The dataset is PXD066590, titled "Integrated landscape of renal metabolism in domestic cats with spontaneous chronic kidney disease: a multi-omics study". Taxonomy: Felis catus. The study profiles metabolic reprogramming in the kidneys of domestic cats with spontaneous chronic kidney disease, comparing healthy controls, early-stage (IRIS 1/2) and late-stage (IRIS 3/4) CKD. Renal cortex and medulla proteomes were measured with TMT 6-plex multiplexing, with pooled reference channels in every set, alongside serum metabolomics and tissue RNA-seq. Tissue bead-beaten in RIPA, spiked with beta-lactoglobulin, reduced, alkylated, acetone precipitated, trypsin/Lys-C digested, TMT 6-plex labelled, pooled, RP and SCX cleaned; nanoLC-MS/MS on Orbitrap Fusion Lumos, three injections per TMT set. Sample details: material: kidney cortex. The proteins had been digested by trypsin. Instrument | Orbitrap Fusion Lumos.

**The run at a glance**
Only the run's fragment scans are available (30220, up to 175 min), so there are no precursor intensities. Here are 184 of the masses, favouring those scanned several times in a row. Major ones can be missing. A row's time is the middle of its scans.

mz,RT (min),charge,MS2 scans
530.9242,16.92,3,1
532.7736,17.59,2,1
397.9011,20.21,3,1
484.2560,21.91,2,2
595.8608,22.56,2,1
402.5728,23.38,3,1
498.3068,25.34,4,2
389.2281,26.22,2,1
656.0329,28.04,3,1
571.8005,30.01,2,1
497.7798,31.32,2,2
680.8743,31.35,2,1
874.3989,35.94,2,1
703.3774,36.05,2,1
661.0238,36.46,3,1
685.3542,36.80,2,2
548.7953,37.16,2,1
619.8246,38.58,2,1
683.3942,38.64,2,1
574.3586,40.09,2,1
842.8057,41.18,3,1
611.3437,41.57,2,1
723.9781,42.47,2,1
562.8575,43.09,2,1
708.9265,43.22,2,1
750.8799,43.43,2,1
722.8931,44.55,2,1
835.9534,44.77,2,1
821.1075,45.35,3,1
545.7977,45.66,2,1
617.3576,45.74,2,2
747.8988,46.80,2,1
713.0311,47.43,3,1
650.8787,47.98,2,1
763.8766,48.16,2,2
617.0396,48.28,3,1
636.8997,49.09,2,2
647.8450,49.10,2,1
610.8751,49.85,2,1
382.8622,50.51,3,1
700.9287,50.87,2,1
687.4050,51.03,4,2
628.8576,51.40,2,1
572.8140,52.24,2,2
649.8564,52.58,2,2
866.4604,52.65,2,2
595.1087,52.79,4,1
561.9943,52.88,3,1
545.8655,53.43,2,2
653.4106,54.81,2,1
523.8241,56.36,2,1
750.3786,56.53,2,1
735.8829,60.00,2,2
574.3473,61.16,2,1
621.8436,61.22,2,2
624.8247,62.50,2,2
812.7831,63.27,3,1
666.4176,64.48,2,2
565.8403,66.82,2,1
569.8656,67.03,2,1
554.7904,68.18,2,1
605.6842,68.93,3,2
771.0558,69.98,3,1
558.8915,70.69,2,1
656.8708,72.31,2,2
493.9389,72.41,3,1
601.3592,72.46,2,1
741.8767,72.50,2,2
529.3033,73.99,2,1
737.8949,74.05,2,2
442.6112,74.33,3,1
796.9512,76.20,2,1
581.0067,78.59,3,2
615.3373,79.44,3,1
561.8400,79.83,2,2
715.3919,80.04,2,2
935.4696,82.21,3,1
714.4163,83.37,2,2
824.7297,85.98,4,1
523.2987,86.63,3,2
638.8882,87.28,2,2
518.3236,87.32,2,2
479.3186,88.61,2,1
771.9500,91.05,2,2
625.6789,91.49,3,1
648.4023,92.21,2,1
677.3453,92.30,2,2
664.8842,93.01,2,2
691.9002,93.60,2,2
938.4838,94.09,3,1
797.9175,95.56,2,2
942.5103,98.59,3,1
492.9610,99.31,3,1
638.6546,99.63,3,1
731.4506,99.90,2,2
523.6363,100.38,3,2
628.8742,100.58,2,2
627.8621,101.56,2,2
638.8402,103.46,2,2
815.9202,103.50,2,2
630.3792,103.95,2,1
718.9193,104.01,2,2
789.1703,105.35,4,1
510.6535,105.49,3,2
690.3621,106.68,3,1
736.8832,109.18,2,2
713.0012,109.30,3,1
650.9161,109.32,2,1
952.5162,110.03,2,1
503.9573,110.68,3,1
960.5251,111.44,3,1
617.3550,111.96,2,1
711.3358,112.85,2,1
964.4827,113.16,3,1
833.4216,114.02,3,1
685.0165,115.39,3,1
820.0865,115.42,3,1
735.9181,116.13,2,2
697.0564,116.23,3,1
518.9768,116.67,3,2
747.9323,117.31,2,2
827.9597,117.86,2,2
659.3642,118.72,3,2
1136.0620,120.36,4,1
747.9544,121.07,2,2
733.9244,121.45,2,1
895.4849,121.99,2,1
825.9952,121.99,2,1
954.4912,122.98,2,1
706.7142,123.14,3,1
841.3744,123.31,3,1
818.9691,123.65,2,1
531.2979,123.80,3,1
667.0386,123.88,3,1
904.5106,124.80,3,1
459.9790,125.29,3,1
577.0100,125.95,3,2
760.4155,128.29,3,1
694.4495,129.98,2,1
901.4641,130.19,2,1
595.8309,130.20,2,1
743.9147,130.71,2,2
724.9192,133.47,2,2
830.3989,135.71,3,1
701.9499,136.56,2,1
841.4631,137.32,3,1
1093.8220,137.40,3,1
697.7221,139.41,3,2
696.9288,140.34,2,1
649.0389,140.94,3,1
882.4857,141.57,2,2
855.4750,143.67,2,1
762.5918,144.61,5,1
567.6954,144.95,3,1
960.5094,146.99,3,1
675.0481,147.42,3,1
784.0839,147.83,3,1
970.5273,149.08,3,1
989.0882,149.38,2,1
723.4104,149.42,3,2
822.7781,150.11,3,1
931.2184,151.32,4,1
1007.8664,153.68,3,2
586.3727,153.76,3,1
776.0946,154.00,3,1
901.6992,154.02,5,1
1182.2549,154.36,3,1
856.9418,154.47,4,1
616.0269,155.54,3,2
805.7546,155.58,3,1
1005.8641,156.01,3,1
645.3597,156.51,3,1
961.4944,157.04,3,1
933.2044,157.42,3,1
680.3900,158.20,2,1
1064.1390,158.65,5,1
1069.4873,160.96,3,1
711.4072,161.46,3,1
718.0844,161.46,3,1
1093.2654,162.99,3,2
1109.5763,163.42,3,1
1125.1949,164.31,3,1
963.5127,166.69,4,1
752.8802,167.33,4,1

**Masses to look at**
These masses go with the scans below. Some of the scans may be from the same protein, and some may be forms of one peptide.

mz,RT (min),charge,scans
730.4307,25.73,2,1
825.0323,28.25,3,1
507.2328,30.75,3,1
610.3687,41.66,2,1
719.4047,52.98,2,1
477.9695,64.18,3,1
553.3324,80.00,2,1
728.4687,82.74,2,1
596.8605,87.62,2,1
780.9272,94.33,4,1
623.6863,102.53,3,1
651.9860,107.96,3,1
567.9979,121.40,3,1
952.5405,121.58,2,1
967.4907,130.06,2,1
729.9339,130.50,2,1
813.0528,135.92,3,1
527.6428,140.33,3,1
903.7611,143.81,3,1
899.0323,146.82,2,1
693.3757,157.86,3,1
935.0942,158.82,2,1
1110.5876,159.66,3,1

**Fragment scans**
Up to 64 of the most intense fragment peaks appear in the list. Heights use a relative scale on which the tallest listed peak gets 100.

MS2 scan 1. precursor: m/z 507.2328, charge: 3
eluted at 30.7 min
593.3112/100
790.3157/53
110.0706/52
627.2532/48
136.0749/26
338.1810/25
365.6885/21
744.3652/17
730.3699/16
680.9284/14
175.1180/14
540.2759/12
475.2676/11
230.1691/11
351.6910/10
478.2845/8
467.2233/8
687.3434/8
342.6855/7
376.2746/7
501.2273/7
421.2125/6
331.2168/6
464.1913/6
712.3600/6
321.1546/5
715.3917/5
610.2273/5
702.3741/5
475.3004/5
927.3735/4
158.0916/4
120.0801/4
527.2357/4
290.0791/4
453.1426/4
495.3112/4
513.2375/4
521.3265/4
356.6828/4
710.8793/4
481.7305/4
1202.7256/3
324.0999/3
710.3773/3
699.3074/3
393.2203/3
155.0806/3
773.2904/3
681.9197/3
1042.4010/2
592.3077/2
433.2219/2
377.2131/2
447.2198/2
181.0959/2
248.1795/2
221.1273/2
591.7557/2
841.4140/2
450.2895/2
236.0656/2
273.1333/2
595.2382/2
Annotation:
y1	175.1180
y2	338.1810
y3	467.2233
y4	627.2532
y5	790.3157
y6	927.3735
y6++	464.1913
y7	1042.4010
y8++	595.2382
b1	331.2168
b2	478.2845
b3	593.3112
b4	730.3699
b4++	365.6885
b5++	447.2198
b6++	527.2357
b7++	591.7557
y1-NH3	158.0916
y2-NH3	321.1546
y4-NH3	610.2273
y5-NH3	773.2904
b4-H2O	712.3600
b4-H2O++	356.6828
a2	450.2895
a4	702.3741
p-H2O+++	501.2273
internal-C(+57.02)E	290.0791
internal-YC(+57.02)	324.0999
internal-YC(+57.02)E	453.1426
imm. H	110.0706
imm. F	120.0801
imm. Y	136.0749
intact tag	230.1691
First choice: (+229.16)-TFDHYC(+57.02)EYR
Match probability: 0.99
Alternative assignments: none found
Protein: AAA+ ATPase domain-containing protein (DYNC1H1, A0ABI7XU61)

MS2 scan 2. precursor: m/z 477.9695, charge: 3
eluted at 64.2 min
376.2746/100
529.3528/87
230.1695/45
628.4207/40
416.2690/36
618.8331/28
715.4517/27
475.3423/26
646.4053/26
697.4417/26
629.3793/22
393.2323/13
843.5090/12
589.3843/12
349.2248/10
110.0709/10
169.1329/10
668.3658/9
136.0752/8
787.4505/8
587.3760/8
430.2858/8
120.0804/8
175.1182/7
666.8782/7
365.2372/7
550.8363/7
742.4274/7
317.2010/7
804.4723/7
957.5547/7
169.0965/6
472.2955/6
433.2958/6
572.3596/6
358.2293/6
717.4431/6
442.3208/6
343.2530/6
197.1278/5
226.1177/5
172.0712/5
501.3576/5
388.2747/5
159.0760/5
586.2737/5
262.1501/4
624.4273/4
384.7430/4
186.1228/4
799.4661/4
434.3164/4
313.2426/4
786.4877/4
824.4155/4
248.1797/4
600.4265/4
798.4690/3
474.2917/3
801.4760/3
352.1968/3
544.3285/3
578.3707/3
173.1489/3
Annotation:
y1	376.2746
y2	475.3423
y3	589.3843
y4	646.4053
y5	717.4431
y6	804.4723
b1	317.2010
b2	416.2690
b3	529.3528
b4	628.4207
b5	715.4517
b6	786.4877
b7	843.5090
b8	957.5547
y3-NH3	572.3596
y4-NH3	629.3793
y6-NH3	787.4505
b5-H2O	697.4417
a2	388.2747
a3	501.3576
a4	600.4265
p-NH3+++	472.2955
internal-SA	159.0760
internal-GN	172.0712
intact tag	230.1695
First choice: (+229.16)-SVLVSAGNVK(+229.16)
Match probability: 0.99
Alternative assignments: none found
Protein: AAA+ ATPase domain-containing protein (DYNC1H1, A0ABI7XU61)

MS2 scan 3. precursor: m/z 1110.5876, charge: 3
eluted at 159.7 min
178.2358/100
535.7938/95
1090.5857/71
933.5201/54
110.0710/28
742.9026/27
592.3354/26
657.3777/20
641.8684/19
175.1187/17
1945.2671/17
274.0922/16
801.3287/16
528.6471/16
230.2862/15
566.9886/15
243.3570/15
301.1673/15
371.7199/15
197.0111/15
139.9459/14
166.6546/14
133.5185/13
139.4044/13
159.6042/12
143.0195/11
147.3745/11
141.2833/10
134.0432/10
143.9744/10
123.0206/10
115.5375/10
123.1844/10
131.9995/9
Annotation:
y1	175.1187
y9	1090.5857
b4	657.3777
b6	933.5201
b7++	535.7938
b8++	592.3354
b9++	641.8684
b11++	742.9026
imm. H	110.0710
First choice: (+229.16)-LAQDYLHIVDSLELPTSDPQYLTELAR
Match probability: 0.90
Alternative assignments: none found
Protein: Large ribosomal subunit protein uL4m (MRPL4, A0ABI7Z8E4)

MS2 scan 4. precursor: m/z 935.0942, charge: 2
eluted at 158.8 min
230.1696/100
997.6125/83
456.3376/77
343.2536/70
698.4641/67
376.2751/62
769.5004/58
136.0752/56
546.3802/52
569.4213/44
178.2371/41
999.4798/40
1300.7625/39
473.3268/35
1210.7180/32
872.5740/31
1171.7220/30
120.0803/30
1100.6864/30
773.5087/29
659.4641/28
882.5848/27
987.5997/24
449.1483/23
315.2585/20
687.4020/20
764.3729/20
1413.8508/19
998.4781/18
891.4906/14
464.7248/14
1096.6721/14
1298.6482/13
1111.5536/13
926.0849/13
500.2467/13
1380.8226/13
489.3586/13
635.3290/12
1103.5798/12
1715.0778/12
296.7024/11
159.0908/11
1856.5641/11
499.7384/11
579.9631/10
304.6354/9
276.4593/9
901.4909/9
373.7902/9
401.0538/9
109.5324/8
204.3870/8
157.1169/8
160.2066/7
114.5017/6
Annotation:
y1	376.2751
y2	489.3586
y3	546.3802
y4	659.4641
y5	773.5087
y6	872.5740
y7	987.5997
y8	1100.6864
y9	1171.7220
y10	1300.7625
y11	1413.8508
b1	343.2536
b2	456.3376
b3	569.4213
b4	698.4641
b5	769.5004
b6	882.5848
b7	997.6125
b8	1096.6721
b9	1210.7180
b11	1380.8226
a1	315.2585
p-H2O++	926.0849
intact tag	230.1696
First choice: (+229.16)-LLIEALDVNIGIK(+229.16)
Match probability: 0.99
Alternative assignments: none found
Protein: gamma-butyrobetaine dioxygenase (BBOX1, A0ABI7XT10)

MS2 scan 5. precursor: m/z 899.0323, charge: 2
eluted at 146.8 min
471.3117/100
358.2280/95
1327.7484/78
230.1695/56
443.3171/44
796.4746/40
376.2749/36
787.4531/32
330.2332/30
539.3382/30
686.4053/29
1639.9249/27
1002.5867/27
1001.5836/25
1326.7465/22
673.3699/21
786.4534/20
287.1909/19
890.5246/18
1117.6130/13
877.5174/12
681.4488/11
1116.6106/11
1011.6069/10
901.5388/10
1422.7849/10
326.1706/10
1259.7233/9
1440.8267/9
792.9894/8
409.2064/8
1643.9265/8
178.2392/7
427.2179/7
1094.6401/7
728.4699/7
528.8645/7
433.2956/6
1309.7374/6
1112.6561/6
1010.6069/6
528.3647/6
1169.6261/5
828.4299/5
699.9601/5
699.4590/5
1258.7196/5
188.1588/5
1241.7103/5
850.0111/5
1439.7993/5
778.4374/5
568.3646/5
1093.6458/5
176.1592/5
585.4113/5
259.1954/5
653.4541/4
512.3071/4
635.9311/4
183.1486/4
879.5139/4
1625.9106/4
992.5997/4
Annotation:
y1	376.2749
y2	539.3382
y3	686.4053
y4	787.4531
y6	1001.5836
y7	1116.6106
y9	1326.7465
b1	287.1909
b2	358.2280
b3	471.3117
b4	568.3646
b5	681.4488
b6	796.4746
b8	1010.6069
b10	1258.7196
b7-H2O	879.5139
b8-H2O	992.5997
b9-H2O	1093.6458
a1	259.1954
a2	330.2332
a3	443.3171
a5	653.4541
p-NH3++	890.5246
internal-PLD	326.1706
internal-PLDT	427.2179
intact tag	230.1695
y6 isotope	1002.5867
y7 isotope	1117.6130
First choice: (+229.16)-GALPLDTITFYK(+229.16)
Match probability: 0.99
Alternative assignments: none found
Protein: Endoplasmic reticulum resident protein 29 (ERP29, A0ABI8AEB0)

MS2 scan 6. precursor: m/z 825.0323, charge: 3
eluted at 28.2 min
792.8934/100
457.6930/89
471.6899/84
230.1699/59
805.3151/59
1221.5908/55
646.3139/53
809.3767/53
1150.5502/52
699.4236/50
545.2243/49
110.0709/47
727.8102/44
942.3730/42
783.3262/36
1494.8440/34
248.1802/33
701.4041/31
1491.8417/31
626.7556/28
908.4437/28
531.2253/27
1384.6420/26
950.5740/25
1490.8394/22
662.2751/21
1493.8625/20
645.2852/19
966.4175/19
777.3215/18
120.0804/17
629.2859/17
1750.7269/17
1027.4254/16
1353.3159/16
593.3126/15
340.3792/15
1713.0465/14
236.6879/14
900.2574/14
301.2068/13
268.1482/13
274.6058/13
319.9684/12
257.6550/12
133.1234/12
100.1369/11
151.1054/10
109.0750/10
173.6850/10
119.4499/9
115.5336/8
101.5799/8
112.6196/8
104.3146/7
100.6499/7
Annotation:
y6	646.3139
y7	809.3767
y8	908.4437
y11	1150.5502
y12	1221.5908
y13	1384.6420
b5	645.2852
b6	805.3151
b7	942.3730
b7++	471.6899
b8++	545.2243
b9++	626.7556
b10++	662.2751
b13++	783.3262
y6-NH3	629.2859
a6	777.3215
imm. H	110.0709
imm. F	120.0804
First choice: TREEEC(+57.02)HFYAGGQVYPGETSR
Match probability: 0.90
Alternative assignments: none found
Protein: thioredoxin-dependent peroxiredoxin (PRDX4, A0ABI7W0Z5)

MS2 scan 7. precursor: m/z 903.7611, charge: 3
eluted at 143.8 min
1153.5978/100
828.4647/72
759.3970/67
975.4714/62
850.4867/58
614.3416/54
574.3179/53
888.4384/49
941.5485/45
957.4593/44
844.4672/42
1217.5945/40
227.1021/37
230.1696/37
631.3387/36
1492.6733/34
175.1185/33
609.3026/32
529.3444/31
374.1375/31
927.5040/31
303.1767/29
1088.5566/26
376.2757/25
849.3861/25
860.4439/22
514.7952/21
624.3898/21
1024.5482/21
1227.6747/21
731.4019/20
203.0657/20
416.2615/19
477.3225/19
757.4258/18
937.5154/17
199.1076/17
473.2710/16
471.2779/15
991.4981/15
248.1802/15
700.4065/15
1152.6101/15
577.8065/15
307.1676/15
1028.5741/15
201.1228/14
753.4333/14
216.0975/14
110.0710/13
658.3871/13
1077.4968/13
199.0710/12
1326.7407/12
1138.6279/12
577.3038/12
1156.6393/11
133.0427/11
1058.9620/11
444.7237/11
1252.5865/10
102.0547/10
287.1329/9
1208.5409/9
Annotation:
y1	175.1185
y2	303.1767
y3	416.2615
y4	529.3444
y5	658.3871
y6	844.4672
y7	991.4981
y9	1217.5945
y9++	609.3026
b2	473.2710
b3	574.3179
b4	631.3387
b5	759.3970
b6	888.4384
b7	975.4714
b8	1088.5566
b12	1492.6733
y7-CH4SO	927.5040
y9-CH4SO	1153.5978
y9-CH4SO++	577.3038
b7-H2O	957.4593
a5	731.4019
a6	860.4439
internal-TGQ	287.1329
internal-PEM(+15.99)	374.1375
imm. E	102.0547
intact tag	230.1696
y9-CH4SO++ isotope	577.8065
First choice: (+229.16)-GWTGQESLSDSDPEM(+15.99)WELLQR
Match probability: 0.99
Alternative assignments: none found
Protein: Serine hydroxymethyltransferase (SHMT2, A0ABI7YGU1)

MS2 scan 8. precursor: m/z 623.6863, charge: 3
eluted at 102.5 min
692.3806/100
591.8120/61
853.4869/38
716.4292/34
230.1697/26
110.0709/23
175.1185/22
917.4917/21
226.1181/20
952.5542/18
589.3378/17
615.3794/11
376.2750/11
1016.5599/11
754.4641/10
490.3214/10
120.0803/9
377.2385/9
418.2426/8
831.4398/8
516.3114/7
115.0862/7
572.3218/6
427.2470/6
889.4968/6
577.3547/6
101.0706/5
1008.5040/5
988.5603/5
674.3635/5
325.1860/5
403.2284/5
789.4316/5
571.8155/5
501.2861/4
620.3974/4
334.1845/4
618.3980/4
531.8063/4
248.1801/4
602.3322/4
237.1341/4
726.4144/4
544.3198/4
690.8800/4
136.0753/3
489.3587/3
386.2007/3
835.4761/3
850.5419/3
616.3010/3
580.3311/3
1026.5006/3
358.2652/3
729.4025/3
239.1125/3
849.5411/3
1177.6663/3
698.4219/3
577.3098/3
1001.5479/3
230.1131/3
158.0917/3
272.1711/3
Annotation:
y1	175.1185
y3	403.2284
y4	516.3114
y5	615.3794
y6	716.4292
y7	853.4869
y7++	427.2470
y8	952.5542
y10	1177.6663
y10++	589.3378
b1	377.2385
b2	490.3214
b3	577.3547
b4	692.3806
b5	789.4316
b6	917.4917
b7	1016.5599
b8++	577.3098
y1-NH3	158.0917
y3-NH3	386.2007
y6-H2O	698.4219
y7-H2O	835.4761
y7-H2O++	418.2426
y9-H2O++	531.8063
y10-H2O++	580.3311
b4-H2O	674.3635
a6	889.4968
a7	988.5603
internal-PQ	226.1181
internal-VH	237.1341
internal-HT	239.1125
internal-PQV	325.1860
imm. Q	101.0706
imm. H	110.0709
imm. F	120.0803
intact tag	230.1697
First choice: (+229.16)-FLSDPQVHTVLVER
Match probability: 0.99
Alternative assignments: none found
Protein: AAA+ ATPase domain-containing protein (DYNC1H1, A0ABI7XU61)

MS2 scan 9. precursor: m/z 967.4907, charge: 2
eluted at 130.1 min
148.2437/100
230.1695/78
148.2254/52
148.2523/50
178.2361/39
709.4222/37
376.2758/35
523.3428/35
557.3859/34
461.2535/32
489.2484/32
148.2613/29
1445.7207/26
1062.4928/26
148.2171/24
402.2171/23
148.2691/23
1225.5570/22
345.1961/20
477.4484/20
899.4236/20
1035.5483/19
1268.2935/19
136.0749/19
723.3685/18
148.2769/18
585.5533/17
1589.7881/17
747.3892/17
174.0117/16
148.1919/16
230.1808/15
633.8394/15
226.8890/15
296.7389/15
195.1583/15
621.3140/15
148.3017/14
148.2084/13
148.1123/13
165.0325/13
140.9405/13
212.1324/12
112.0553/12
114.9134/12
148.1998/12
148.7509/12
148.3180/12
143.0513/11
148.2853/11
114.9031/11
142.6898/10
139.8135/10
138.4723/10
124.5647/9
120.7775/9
Annotation:
y1	376.2758
y2	523.3428
y3	709.4222
y5	1035.5483
y9	1445.7207
y9++	723.3685
y11	1589.7881
b1	345.1961
b2	402.2171
b3	489.2484
b7	899.4236
b8	1062.4928
b9	1225.5570
a3	461.2535
imm. Y	136.0749
intact tag	230.1695
First choice: (+229.16)-DGSPPSEYYWFK(+229.16)
Match probability: 0.99
Alternative assignments: none found
Protein: Junctional adhesion molecule A (F11R, Q2WGK2)

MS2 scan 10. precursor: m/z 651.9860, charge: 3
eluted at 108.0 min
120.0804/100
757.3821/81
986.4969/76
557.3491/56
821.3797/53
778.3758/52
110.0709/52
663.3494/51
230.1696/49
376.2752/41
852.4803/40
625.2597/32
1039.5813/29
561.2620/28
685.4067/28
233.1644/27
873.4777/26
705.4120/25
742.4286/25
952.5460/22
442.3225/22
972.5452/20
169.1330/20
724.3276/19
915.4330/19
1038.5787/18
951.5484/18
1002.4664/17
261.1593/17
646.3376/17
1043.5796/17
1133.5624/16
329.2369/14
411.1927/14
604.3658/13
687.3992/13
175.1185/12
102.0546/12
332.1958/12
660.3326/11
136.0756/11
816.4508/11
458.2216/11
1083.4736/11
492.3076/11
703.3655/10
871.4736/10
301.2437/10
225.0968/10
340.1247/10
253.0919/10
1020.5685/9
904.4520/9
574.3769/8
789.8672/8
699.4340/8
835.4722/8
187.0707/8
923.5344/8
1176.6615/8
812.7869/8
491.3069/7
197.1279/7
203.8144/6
Annotation:
y1	175.1185
y5	625.2597
y6	724.3276
y7	821.3797
y7++	411.1927
y9	1083.4736
b1	329.2369
b2	442.3225
b3	557.3491
b4	685.4067
b5	742.4286
b6	871.4736
b7	986.4969
b8	1133.5624
y5-CH4SO	561.2620
y6-CH4SO	660.3326
y7-CH4SO	757.3821
y8-CH4SO	904.4520
a1	301.2437
imm. E	102.0546
imm. F	120.0804
intact tag	230.1696
First choice: (+229.16)-VLDQGEDFPVSEM(+15.99)SR
Match probability: 0.99
Alternative assignments: none found
Protein: Endoplasmic reticulum resident protein 29 (ERP29, A0ABI8AEB0)

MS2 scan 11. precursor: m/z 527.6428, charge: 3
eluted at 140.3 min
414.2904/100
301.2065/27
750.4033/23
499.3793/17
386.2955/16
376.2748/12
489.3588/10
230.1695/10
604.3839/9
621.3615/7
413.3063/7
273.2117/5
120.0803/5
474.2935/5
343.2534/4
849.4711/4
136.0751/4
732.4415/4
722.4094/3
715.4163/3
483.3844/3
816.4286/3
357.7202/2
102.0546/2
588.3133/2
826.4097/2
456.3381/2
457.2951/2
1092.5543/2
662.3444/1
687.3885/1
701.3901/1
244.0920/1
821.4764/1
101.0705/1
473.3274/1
Annotation:
y1	376.2748
y2	489.3588
y3	604.3839
y4	732.4415
b1	343.2534
b2	474.2935
b3	621.3615
b4	750.4033
b5	849.4711
b7	1092.5543
y4-NH3	715.4163
y4-H2O++	357.7202
a4	722.4094
a5	821.4764
imm. Q	101.0705
imm. E	102.0546
imm. F	120.0803
intact tag	230.1695
First choice: (+229.16)-IMFEVQDLK(+229.16)
Match probability: 0.99
Alternative assignments: none found
Protein: AAA+ ATPase domain-containing protein (DYNC1H1, A0ABI7XU61)

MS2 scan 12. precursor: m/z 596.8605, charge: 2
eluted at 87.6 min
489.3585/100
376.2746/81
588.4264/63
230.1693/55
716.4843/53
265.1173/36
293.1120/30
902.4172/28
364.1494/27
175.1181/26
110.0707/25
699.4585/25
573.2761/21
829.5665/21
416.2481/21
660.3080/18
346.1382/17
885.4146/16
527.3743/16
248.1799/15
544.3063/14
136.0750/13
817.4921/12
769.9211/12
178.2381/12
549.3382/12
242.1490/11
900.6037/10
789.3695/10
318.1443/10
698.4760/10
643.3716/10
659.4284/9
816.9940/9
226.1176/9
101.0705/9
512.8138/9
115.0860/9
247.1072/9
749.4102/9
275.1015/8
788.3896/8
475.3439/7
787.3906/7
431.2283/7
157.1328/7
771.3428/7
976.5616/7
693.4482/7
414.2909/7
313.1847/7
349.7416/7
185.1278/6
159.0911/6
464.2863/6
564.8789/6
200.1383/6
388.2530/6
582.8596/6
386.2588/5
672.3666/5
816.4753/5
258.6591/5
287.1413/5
Annotation:
y1	376.2746
y2	489.3585
y3	588.4264
y4	716.4843
y5	829.5665
y6	900.6037
b2	293.1120
b3	364.1494
y4-H2O	698.4760
y4-NH3	699.4585
b2-H2O	275.1015
b3-H2O	346.1382
a2	265.1173
internal-AL-CO	157.1328
internal-AL	185.1278
internal-LQ	242.1490
internal-ALQ	313.1847
imm. Q	101.0705
imm. Y	136.0750
intact tag	230.1693
First choice: EYALQVLK(+229.16)
Match probability: 0.99
Alternative assignments: none found
Protein: Serine hydroxymethyltransferase (SHMT2, A0ABI7YGU1)

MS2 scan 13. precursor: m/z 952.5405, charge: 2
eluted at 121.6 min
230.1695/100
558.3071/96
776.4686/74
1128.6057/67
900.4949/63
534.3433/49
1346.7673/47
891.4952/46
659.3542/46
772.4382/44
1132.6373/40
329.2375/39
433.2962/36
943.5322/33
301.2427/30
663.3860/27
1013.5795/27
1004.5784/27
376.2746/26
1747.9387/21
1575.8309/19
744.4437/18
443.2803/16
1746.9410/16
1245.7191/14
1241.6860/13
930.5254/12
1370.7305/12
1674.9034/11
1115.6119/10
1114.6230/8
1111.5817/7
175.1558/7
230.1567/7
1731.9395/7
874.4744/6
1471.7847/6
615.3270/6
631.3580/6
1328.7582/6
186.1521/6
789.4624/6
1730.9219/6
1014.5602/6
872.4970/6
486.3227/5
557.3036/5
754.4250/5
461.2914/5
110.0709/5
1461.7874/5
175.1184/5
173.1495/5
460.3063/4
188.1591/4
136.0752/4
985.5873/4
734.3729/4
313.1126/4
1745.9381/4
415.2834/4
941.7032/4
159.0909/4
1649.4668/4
Annotation:
y1	376.2746
y2	433.2962
y3	534.3433
y4	663.3860
y5	776.4686
y6	891.4952
y7	1004.5784
y8	1132.6373
y9	1245.7191
y10	1346.7673
y11	1461.7874
y12	1575.8309
b1	329.2375
b2	443.2803
b3	558.3071
b4	659.3542
b5	772.4382
b6	900.4949
b7	1013.5795
b8	1128.6057
b9	1241.6860
b10	1370.7305
b11	1471.7847
y6-NH3	874.4744
y8-H2O	1114.6230
y8-NH3	1115.6119
y10-H2O	1328.7582
b5-H2O	754.4250
b8-NH3	1111.5817
a1	301.2427
a2	415.2834
a4	631.3580
a5	744.4437
a6	872.4970
a7	985.5873
p-H2O++	943.5322
intact tag	230.1695
First choice: (+229.16)-VNDTIQIDLETGK(+229.16)
Match probability: 0.99
Alternative assignments: none found
Protein: Small ribosomal subunit protein eS4 (RPS4X, P62705)

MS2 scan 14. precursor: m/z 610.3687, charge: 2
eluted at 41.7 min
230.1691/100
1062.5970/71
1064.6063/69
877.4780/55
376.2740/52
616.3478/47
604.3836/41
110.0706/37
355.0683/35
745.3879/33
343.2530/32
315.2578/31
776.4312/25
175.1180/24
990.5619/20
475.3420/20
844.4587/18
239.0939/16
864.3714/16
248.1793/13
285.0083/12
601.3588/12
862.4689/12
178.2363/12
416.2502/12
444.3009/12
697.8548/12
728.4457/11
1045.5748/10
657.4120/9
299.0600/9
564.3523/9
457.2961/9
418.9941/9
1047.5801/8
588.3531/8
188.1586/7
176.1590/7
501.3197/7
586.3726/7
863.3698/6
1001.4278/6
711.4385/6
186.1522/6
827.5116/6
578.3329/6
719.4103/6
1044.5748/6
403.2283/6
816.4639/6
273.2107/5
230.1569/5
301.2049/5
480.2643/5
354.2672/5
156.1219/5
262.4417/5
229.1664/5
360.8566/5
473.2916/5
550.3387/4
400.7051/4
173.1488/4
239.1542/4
Annotation:
y1	376.2740
y2	475.3420
y3	604.3836
y4	719.4103
y5	776.4312
y6	877.4780
b1	343.2530
b2	444.3009
b3	501.3197
b4	616.3478
b5	745.3879
b6	844.4587
y3-H2O	586.3726
a1	315.2578
a4	588.3531
a6	816.4639
p-H2O++	601.3588
intact tag	230.1691
First choice: (+229.16)-LTGDEVK(+229.16)
Match probability: 0.99
Alternative assignments: none found
Protein: Small ribosomal subunit protein eS4 (RPS4X, P62705)

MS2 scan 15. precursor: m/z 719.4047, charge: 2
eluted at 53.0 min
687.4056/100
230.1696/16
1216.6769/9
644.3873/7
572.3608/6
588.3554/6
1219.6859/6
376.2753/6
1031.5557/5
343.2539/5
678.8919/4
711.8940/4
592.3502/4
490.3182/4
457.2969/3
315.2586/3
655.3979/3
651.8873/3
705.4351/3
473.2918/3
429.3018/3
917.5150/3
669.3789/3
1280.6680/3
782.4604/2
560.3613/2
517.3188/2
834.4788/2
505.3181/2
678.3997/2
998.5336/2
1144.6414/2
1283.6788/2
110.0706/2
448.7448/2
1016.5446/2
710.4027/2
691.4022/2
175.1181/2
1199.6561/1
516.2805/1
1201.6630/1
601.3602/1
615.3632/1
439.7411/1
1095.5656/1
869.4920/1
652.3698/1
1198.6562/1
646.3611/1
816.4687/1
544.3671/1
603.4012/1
Annotation:
y1	376.2753
y2	505.3181
y3	592.3502
y4	705.4351
y5	834.4788
b1	343.2539
b2	457.2969
y5-H2O	816.4687
y6-CH4SO	917.5150
y7-CH4SO	1031.5557
b4-CH4SO	669.3789
b5-CH4SO	782.4604
b6-CH4SO	869.4920
b7-CH4SO	998.5336
a1	315.2586
a2	429.3018
p-CH4SO++	687.4056
p-H2O++	710.4027
intact tag	230.1696
First choice: (+229.16)-LNM(+15.99)ELSEK(+229.16)
Match probability: 0.90
Alternative assignments: none found
Protein: Endoplasmic reticulum resident protein 29 (ERP29, A0ABI8AEB0)

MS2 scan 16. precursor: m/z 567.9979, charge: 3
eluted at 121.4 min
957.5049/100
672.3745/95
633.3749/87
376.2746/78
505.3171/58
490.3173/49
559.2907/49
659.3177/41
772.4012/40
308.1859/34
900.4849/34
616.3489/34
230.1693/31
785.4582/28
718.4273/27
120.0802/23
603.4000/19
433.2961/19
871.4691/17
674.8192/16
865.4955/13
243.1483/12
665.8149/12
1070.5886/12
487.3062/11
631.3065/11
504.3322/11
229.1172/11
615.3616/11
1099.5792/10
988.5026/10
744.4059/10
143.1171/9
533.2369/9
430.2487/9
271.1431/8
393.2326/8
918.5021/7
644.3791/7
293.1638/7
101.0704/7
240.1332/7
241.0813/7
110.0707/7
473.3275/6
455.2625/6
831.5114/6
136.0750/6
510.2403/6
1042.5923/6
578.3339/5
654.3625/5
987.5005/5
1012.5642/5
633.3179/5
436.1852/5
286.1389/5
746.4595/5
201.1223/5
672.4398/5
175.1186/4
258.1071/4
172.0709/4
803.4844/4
Annotation:
y1	376.2746
y2	433.2961
y3	490.3173
y4	603.4000
y5	718.4273
y6	831.5114
b4	659.3177
b5	772.4012
b6	871.4691
b8	1099.5792
a5	744.4059
internal-DLG	286.1389
intact tag	230.1693
First choice: (+229.16)-GEENIVIDLGGK(+229.16)
Match probability: 0.99
Alternative assignments: none found
Protein: Fibrinogen-like protein 1 (FGL1, A0ABI7WWF6)

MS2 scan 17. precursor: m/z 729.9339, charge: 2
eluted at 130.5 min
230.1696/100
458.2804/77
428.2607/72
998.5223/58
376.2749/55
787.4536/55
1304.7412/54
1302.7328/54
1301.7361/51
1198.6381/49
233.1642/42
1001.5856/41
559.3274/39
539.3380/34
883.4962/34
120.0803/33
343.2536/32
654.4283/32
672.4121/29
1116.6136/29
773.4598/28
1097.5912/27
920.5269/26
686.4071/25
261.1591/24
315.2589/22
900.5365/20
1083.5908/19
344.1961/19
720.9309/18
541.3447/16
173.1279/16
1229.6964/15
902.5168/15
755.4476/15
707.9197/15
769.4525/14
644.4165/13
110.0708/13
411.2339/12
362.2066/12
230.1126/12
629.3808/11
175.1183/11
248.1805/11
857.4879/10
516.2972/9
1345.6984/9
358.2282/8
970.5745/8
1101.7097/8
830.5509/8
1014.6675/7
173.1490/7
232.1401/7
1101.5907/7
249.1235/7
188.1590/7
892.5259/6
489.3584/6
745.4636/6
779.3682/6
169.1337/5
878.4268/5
Against scan 5, the neutral mass is about 338.20 Da lighter. The peaks in common include that scan's y1, y2, y3, y4, y6 and y7. Shifted by that mass: that scan's b5 to 343.2536 (b1 here), b6 to 458.2804 (b2 here), b8 to 672.4121 (b4 here), b10 to 920.5269 (b6 here).
Annotation:
y1	376.2749
y2	539.3380
y3	686.4071
y4	787.4536
y5	900.5365
y6	1001.5856
y7	1116.6136
b1	343.2536
b2	458.2804
b3	559.3274
b4	672.4121
b5	773.4598
b6	920.5269
b7	1083.5908
b5-H2O	755.4476
b6-H2O	902.5168
a1	315.2589
a4	644.4165
a5	745.4636
p-H2O++	720.9309
internal-TF	249.1235
internal-ITF-H2O	344.1961
internal-ITF	362.2066
imm. F	120.0803
intact tag	230.1696
First choice: (+229.16)-LDTITFYK(+229.16)
Match probability: 0.99
Alternative assignments: none found
Protein: Endoplasmic reticulum resident protein 29 (ERP29, A0ABI8AEB0)

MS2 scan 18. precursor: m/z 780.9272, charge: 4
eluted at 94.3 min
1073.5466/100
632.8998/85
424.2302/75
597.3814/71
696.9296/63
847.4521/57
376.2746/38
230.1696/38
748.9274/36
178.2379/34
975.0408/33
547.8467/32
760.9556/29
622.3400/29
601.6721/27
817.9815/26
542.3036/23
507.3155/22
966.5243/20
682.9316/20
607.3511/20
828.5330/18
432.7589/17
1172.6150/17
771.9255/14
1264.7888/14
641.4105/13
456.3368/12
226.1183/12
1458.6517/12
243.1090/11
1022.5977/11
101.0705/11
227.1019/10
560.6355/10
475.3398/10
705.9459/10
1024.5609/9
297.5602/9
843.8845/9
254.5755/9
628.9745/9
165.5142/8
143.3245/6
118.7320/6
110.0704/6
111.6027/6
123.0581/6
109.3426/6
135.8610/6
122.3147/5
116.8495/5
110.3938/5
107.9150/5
Annotation:
y1	376.2746
y2	507.3155
y3	622.3400
y5	847.4521
y5++	424.2302
y7	1073.5466
y8	1172.6150
b8++	547.8467
b9++	597.3814
b10	1264.7888
b10++	632.8998
b11++	696.9296
b12++	760.9556
b13++	817.9815
b16++	975.0408
b16-NH3++	966.5243
internal-PQ	226.1183
internal-PE	227.1019
internal-QN	243.1090
imm. Q	101.0705
intact tag	230.1696
First choice: (+229.16)-VLRPQVTAVAQQNQGEVPEPQDMK(+229.16)
Match probability: 0.99
Alternative assignments: none found
Protein: AAA+ ATPase domain-containing protein (DYNC1H1, A0ABI7XU61)

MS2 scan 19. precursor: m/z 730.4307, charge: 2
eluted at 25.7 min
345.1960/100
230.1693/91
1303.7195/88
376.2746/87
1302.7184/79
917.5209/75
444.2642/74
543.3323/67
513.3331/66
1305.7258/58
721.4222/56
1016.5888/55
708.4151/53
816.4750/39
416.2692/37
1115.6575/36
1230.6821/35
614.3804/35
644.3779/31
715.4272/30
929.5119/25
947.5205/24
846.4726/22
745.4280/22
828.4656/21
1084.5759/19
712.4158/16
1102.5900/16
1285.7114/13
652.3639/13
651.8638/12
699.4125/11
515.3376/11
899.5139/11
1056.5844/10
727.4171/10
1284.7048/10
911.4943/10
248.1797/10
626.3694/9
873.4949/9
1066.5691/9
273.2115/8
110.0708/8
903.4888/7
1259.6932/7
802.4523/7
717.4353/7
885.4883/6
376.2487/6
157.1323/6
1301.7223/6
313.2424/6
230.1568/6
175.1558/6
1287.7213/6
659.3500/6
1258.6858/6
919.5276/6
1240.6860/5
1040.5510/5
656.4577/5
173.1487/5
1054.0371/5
Annotation:
y1	376.2746
y2	513.3331
y3	614.3804
y4	715.4272
y5	816.4750
y6	917.5209
y7	1016.5888
y8	1115.6575
b1	345.1960
b2	444.2642
b3	543.3323
b4	644.3779
b5	745.4280
b6	846.4726
b7	947.5205
b8	1084.5759
y6-H2O	899.5139
b4-H2O	626.3694
b5-H2O	727.4171
b6-H2O	828.4656
b7-H2O	929.5119
b8-H2O	1066.5691
a2	416.2692
a3	515.3376
a5	717.4353
a7	919.5276
a8	1056.5844
p-H2O++	721.4222
imm. H	110.0708
intact tag	230.1693
First choice: (+229.16)-DVVTTTTHK(+229.16)
Match probability: 0.99
Alternative assignments: none found
Protein: Serine hydroxymethyltransferase (SHMT2, A0ABI7YGU1)

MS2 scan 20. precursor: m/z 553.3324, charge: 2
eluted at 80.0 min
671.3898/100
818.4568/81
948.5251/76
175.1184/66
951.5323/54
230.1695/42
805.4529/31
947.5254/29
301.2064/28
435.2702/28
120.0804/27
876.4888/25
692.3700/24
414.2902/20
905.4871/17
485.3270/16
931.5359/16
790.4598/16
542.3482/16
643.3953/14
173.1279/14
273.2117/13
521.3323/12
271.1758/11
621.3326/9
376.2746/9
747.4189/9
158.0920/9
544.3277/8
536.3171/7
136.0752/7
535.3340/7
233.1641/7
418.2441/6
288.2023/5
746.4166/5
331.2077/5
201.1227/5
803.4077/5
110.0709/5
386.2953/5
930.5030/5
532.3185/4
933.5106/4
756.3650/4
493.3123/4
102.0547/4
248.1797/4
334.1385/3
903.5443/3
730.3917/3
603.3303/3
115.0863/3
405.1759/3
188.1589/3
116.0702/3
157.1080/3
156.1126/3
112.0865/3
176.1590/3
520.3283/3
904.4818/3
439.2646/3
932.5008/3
Annotation:
y1	175.1184
y2	288.2023
y3	435.2702
y5	621.3326
y6	692.3700
y7	805.4529
b1	301.2064
b2	414.2902
b3	485.3270
b4	542.3482
b5	671.3898
b6	818.4568
b7	931.5359
y1-H2O	157.1080
y1-NH3	158.0920
y2-NH3	271.1758
y3-NH3	418.2441
a1	273.2117
a2	386.2953
a5	643.3953
a6	790.4598
a7	903.5443
p-H2O++	544.3277
internal-GEF	334.1385
internal-AGEF	405.1759
imm. E	102.0547
imm. R-NH3	112.0865
imm. F	120.0804
intact tag	230.1695
First choice: (+229.16)-ALAGEFIR
Match probability: 0.99
Alternative assignments: none found
Protein: Endoplasmic reticulum resident protein 29 (ERP29, A0ABI8AEB0)

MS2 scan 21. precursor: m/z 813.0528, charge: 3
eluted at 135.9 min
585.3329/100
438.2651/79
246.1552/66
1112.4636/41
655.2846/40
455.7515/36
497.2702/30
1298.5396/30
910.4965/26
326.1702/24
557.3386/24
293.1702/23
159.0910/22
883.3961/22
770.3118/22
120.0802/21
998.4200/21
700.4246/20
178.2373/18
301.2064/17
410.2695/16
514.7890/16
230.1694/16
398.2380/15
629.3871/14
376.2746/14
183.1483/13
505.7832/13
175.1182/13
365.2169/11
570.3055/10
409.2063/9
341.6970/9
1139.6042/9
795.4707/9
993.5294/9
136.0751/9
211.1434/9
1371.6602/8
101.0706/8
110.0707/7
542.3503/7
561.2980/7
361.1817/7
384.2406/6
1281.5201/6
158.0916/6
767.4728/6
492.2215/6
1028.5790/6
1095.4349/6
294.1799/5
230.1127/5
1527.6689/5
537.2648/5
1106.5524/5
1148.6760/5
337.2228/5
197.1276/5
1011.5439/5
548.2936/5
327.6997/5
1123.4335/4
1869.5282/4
Annotation:
y1	175.1182
y2	246.1552
y3	361.1817
y4	492.2215
y5	655.2846
y6	770.3118
y7	883.3961
y8	998.4200
y9	1112.4636
y10	1298.5396
b1	301.2064
b2	438.2651
b3	585.3329
b3++	293.1702
b4++	341.6970
b5	795.4707
b5++	398.2380
b6	910.4965
b6++	455.7515
b7	1011.5439
b8	1139.6042
b8++	570.3055
y1-NH3	158.0916
y9-NH3	1095.4349
y10-NH3	1281.5201
b7-H2O	993.5294
b7-H2O++	497.2702
b8-H2O++	561.2980
a2	410.2695
a3	557.3386
a5	767.4728
internal-PL-CO	183.1483
internal-PL	211.1434
internal-TQ	230.1127
internal-PLD	326.1702
imm. Q	101.0706
imm. H	110.0707
imm. F	120.0802
imm. Y	136.0751
imm. W	159.0910
intact tag	230.1694
First choice: (+229.16)-AHFPLDTQWNDLDYMDAR
Match probability: 0.99
Alternative assignments: none found
Protein: Lysosomal alpha-glucosidase (GAA, A0ABI7Z3L8)

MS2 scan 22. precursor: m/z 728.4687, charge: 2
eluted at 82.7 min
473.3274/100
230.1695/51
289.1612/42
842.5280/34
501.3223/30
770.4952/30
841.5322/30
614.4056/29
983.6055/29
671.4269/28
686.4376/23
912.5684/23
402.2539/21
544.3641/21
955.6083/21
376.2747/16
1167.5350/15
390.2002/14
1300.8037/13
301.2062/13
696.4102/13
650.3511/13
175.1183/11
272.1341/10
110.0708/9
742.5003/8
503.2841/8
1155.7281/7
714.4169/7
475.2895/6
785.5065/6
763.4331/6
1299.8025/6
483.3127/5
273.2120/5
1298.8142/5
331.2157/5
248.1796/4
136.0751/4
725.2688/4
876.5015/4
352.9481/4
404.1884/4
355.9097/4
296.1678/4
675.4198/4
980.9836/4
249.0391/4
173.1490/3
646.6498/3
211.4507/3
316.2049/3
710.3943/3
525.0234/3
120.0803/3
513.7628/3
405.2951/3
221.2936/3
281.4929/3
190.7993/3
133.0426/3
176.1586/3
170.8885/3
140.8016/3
Annotation:
y1	376.2747
y2	473.3274
y3	544.3641
y5	686.4376
y6	785.5065
y7	842.5280
y8	955.6083
y10	1155.7281
b1	301.2062
b2	402.2539
b3	501.3223
b4	614.4056
b5	671.4269
b6	770.4952
b7	841.5322
b8	912.5684
b9	983.6055
b3-H2O	483.3127
a1	273.2120
a6	742.5003
intact tag	230.1695
First choice: (+229.16)-ATVLGVAAAPK(+229.16)
Match probability: 0.99
Alternative assignments: none found
Protein: Lysosomal alpha-glucosidase (GAA, A0ABI7Z3L8)

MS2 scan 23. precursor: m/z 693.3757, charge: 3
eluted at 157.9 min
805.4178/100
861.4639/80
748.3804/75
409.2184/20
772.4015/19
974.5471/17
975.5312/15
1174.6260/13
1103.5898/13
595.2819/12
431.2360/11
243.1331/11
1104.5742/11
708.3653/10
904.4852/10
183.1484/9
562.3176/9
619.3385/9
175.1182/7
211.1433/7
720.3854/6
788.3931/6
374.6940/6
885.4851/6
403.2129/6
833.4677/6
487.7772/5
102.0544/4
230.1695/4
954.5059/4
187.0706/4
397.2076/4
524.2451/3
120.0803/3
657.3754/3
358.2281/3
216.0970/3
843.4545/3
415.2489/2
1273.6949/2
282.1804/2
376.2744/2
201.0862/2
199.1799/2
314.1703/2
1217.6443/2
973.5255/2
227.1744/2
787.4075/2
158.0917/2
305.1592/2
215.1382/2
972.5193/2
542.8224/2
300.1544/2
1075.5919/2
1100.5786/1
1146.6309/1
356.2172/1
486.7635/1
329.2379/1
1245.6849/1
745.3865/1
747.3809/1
Annotation:
y1	175.1182
y3	409.2184
y4	524.2451
y5	595.2819
y6	708.3653
y7	805.4178
y7++	403.2129
y8	904.4852
y9	975.5312
y10	1104.5742
y11	1217.6443
b1	358.2281
b2	415.2489
b3	562.3176
b4	619.3385
b5	748.3804
b6	861.4639
b7	974.5471
b8	1103.5898
b9	1174.6260
b10	1273.6949
y1-NH3	158.0917
y2-NH3	305.1592
y7-H2O	787.4075
y7-NH3	788.3931
b6-H2O	843.4545
a5	720.3854
a6	833.4677
a8	1075.5919
a9	1146.6309
internal-PL-CO	183.1484
internal-GE	187.0706
internal-LL-CO	199.1799
internal-EA	201.0862
internal-PL	211.1433
internal-EL-CO	215.1382
internal-LL	227.1744
internal-EL	243.1331
internal-PLA	282.1804
internal-GEL	300.1544
internal-LEA	314.1703
internal-ELL	356.2172
internal-EAVP	397.2076
imm. E	102.0544
imm. F	120.0803
intact tag	230.1695
First choice: (+229.16)-QGFGELLEAVPLADSFR
Match probability: 0.99
Alternative assignments: none found
Protein: DNA-(apurinic or apyrimidinic site) endonuclease (APEX1, A0ABI7XEN7)

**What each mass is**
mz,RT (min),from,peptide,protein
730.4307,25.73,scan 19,(+229.16)-DVVTTTTHK(+229.16),SHMT2
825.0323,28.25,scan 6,TREEEC(+57.02)HFYAGGQVYPGETSR,PRDX4
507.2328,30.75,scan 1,(+229.16)-TFDHYC(+57.02)EYR,DYNC1H1
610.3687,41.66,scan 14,(+229.16)-LTGDEVK(+229.16),RPS4X
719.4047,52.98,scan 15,(+229.16)-LNM(+15.99)ELSEK(+229.16),ERP29
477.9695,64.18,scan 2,(+229.16)-SVLVSAGNVK(+229.16),DYNC1H1
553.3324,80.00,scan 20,(+229.16)-ALAGEFIR,ERP29
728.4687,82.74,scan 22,(+229.16)-ATVLGVAAAPK(+229.16),GAA
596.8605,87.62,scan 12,EYALQVLK(+229.16),SHMT2
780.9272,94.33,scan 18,(+229.16)-VLRPQVTAVAQQNQGEVPEPQDMK(+229.16),DYNC1H1
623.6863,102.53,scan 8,(+229.16)-FLSDPQVHTVLVER,DYNC1H1
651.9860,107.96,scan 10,(+229.16)-VLDQGEDFPVSEM(+15.99)SR,ERP29
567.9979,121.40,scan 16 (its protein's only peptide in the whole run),(+229.16)-GEENIVIDLGGK(+229.16),FGL1 (rests on one peptide)
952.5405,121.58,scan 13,(+229.16)-VNDTIQIDLETGK(+229.16),RPS4X
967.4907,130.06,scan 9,(+229.16)-DGSPPSEYYWFK(+229.16),F11R
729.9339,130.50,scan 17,(+229.16)-LDTITFYK(+229.16),ERP29
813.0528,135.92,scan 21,(+229.16)-AHFPLDTQWNDLDYMDAR,GAA
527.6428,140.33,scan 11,(+229.16)-IMFEVQDLK(+229.16),DYNC1H1
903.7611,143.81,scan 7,(+229.16)-GWTGQESLSDSDPEM(+15.99)WELLQR,SHMT2
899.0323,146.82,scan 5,(+229.16)-GALPLDTITFYK(+229.16),ERP29
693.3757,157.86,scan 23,(+229.16)-QGFGELLEAVPLADSFR,APEX1
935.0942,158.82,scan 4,(+229.16)-LLIEALDVNIGIK(+229.16),BBOX1
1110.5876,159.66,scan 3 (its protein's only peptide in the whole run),(+229.16)-LAQDYLHIVDSLELPTSDPQYLTELAR,MRPL4 (rests on one peptide)

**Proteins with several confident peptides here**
- Scans 1, 2, 8, 11 and 18: 5 peptides of AAA+ ATPase domain-containing protein (DYNC1H1, A0ABI7XU61). These scans cover residues 68-81, 483-506, 2095-2104, 2341-2349 and 2634-2642 of its 4447 residues.
- Scans 5, 10, 15, 17 and 20: 5 peptides of Endoplasmic reticulum resident protein 29 (ERP29, A0ABI8AEB0). These scans cover residues 37-48, 100-107, 163-170 and 209-223 of its 261 residues.
- Scans 7, 12 and 19: 3 peptides of Serine hydroxymethyltransferase (SHMT2, A0ABI7YGU1). These scans cover residues 370-390, 600-608 and 677-684 of its 832 residues.
- Scans 13 and 14: 2 peptides of Small ribosomal subunit protein eS4 (RPS4X, P62705). These scans cover residues 56-62 and 156-168 of its 263 residues.
- Scans 21 and 22: 2 peptides of Lysosomal alpha-glucosidase (GAA, A0ABI7Z3L8). These scans cover residues 394-411 and 904-914 of its 1002 residues.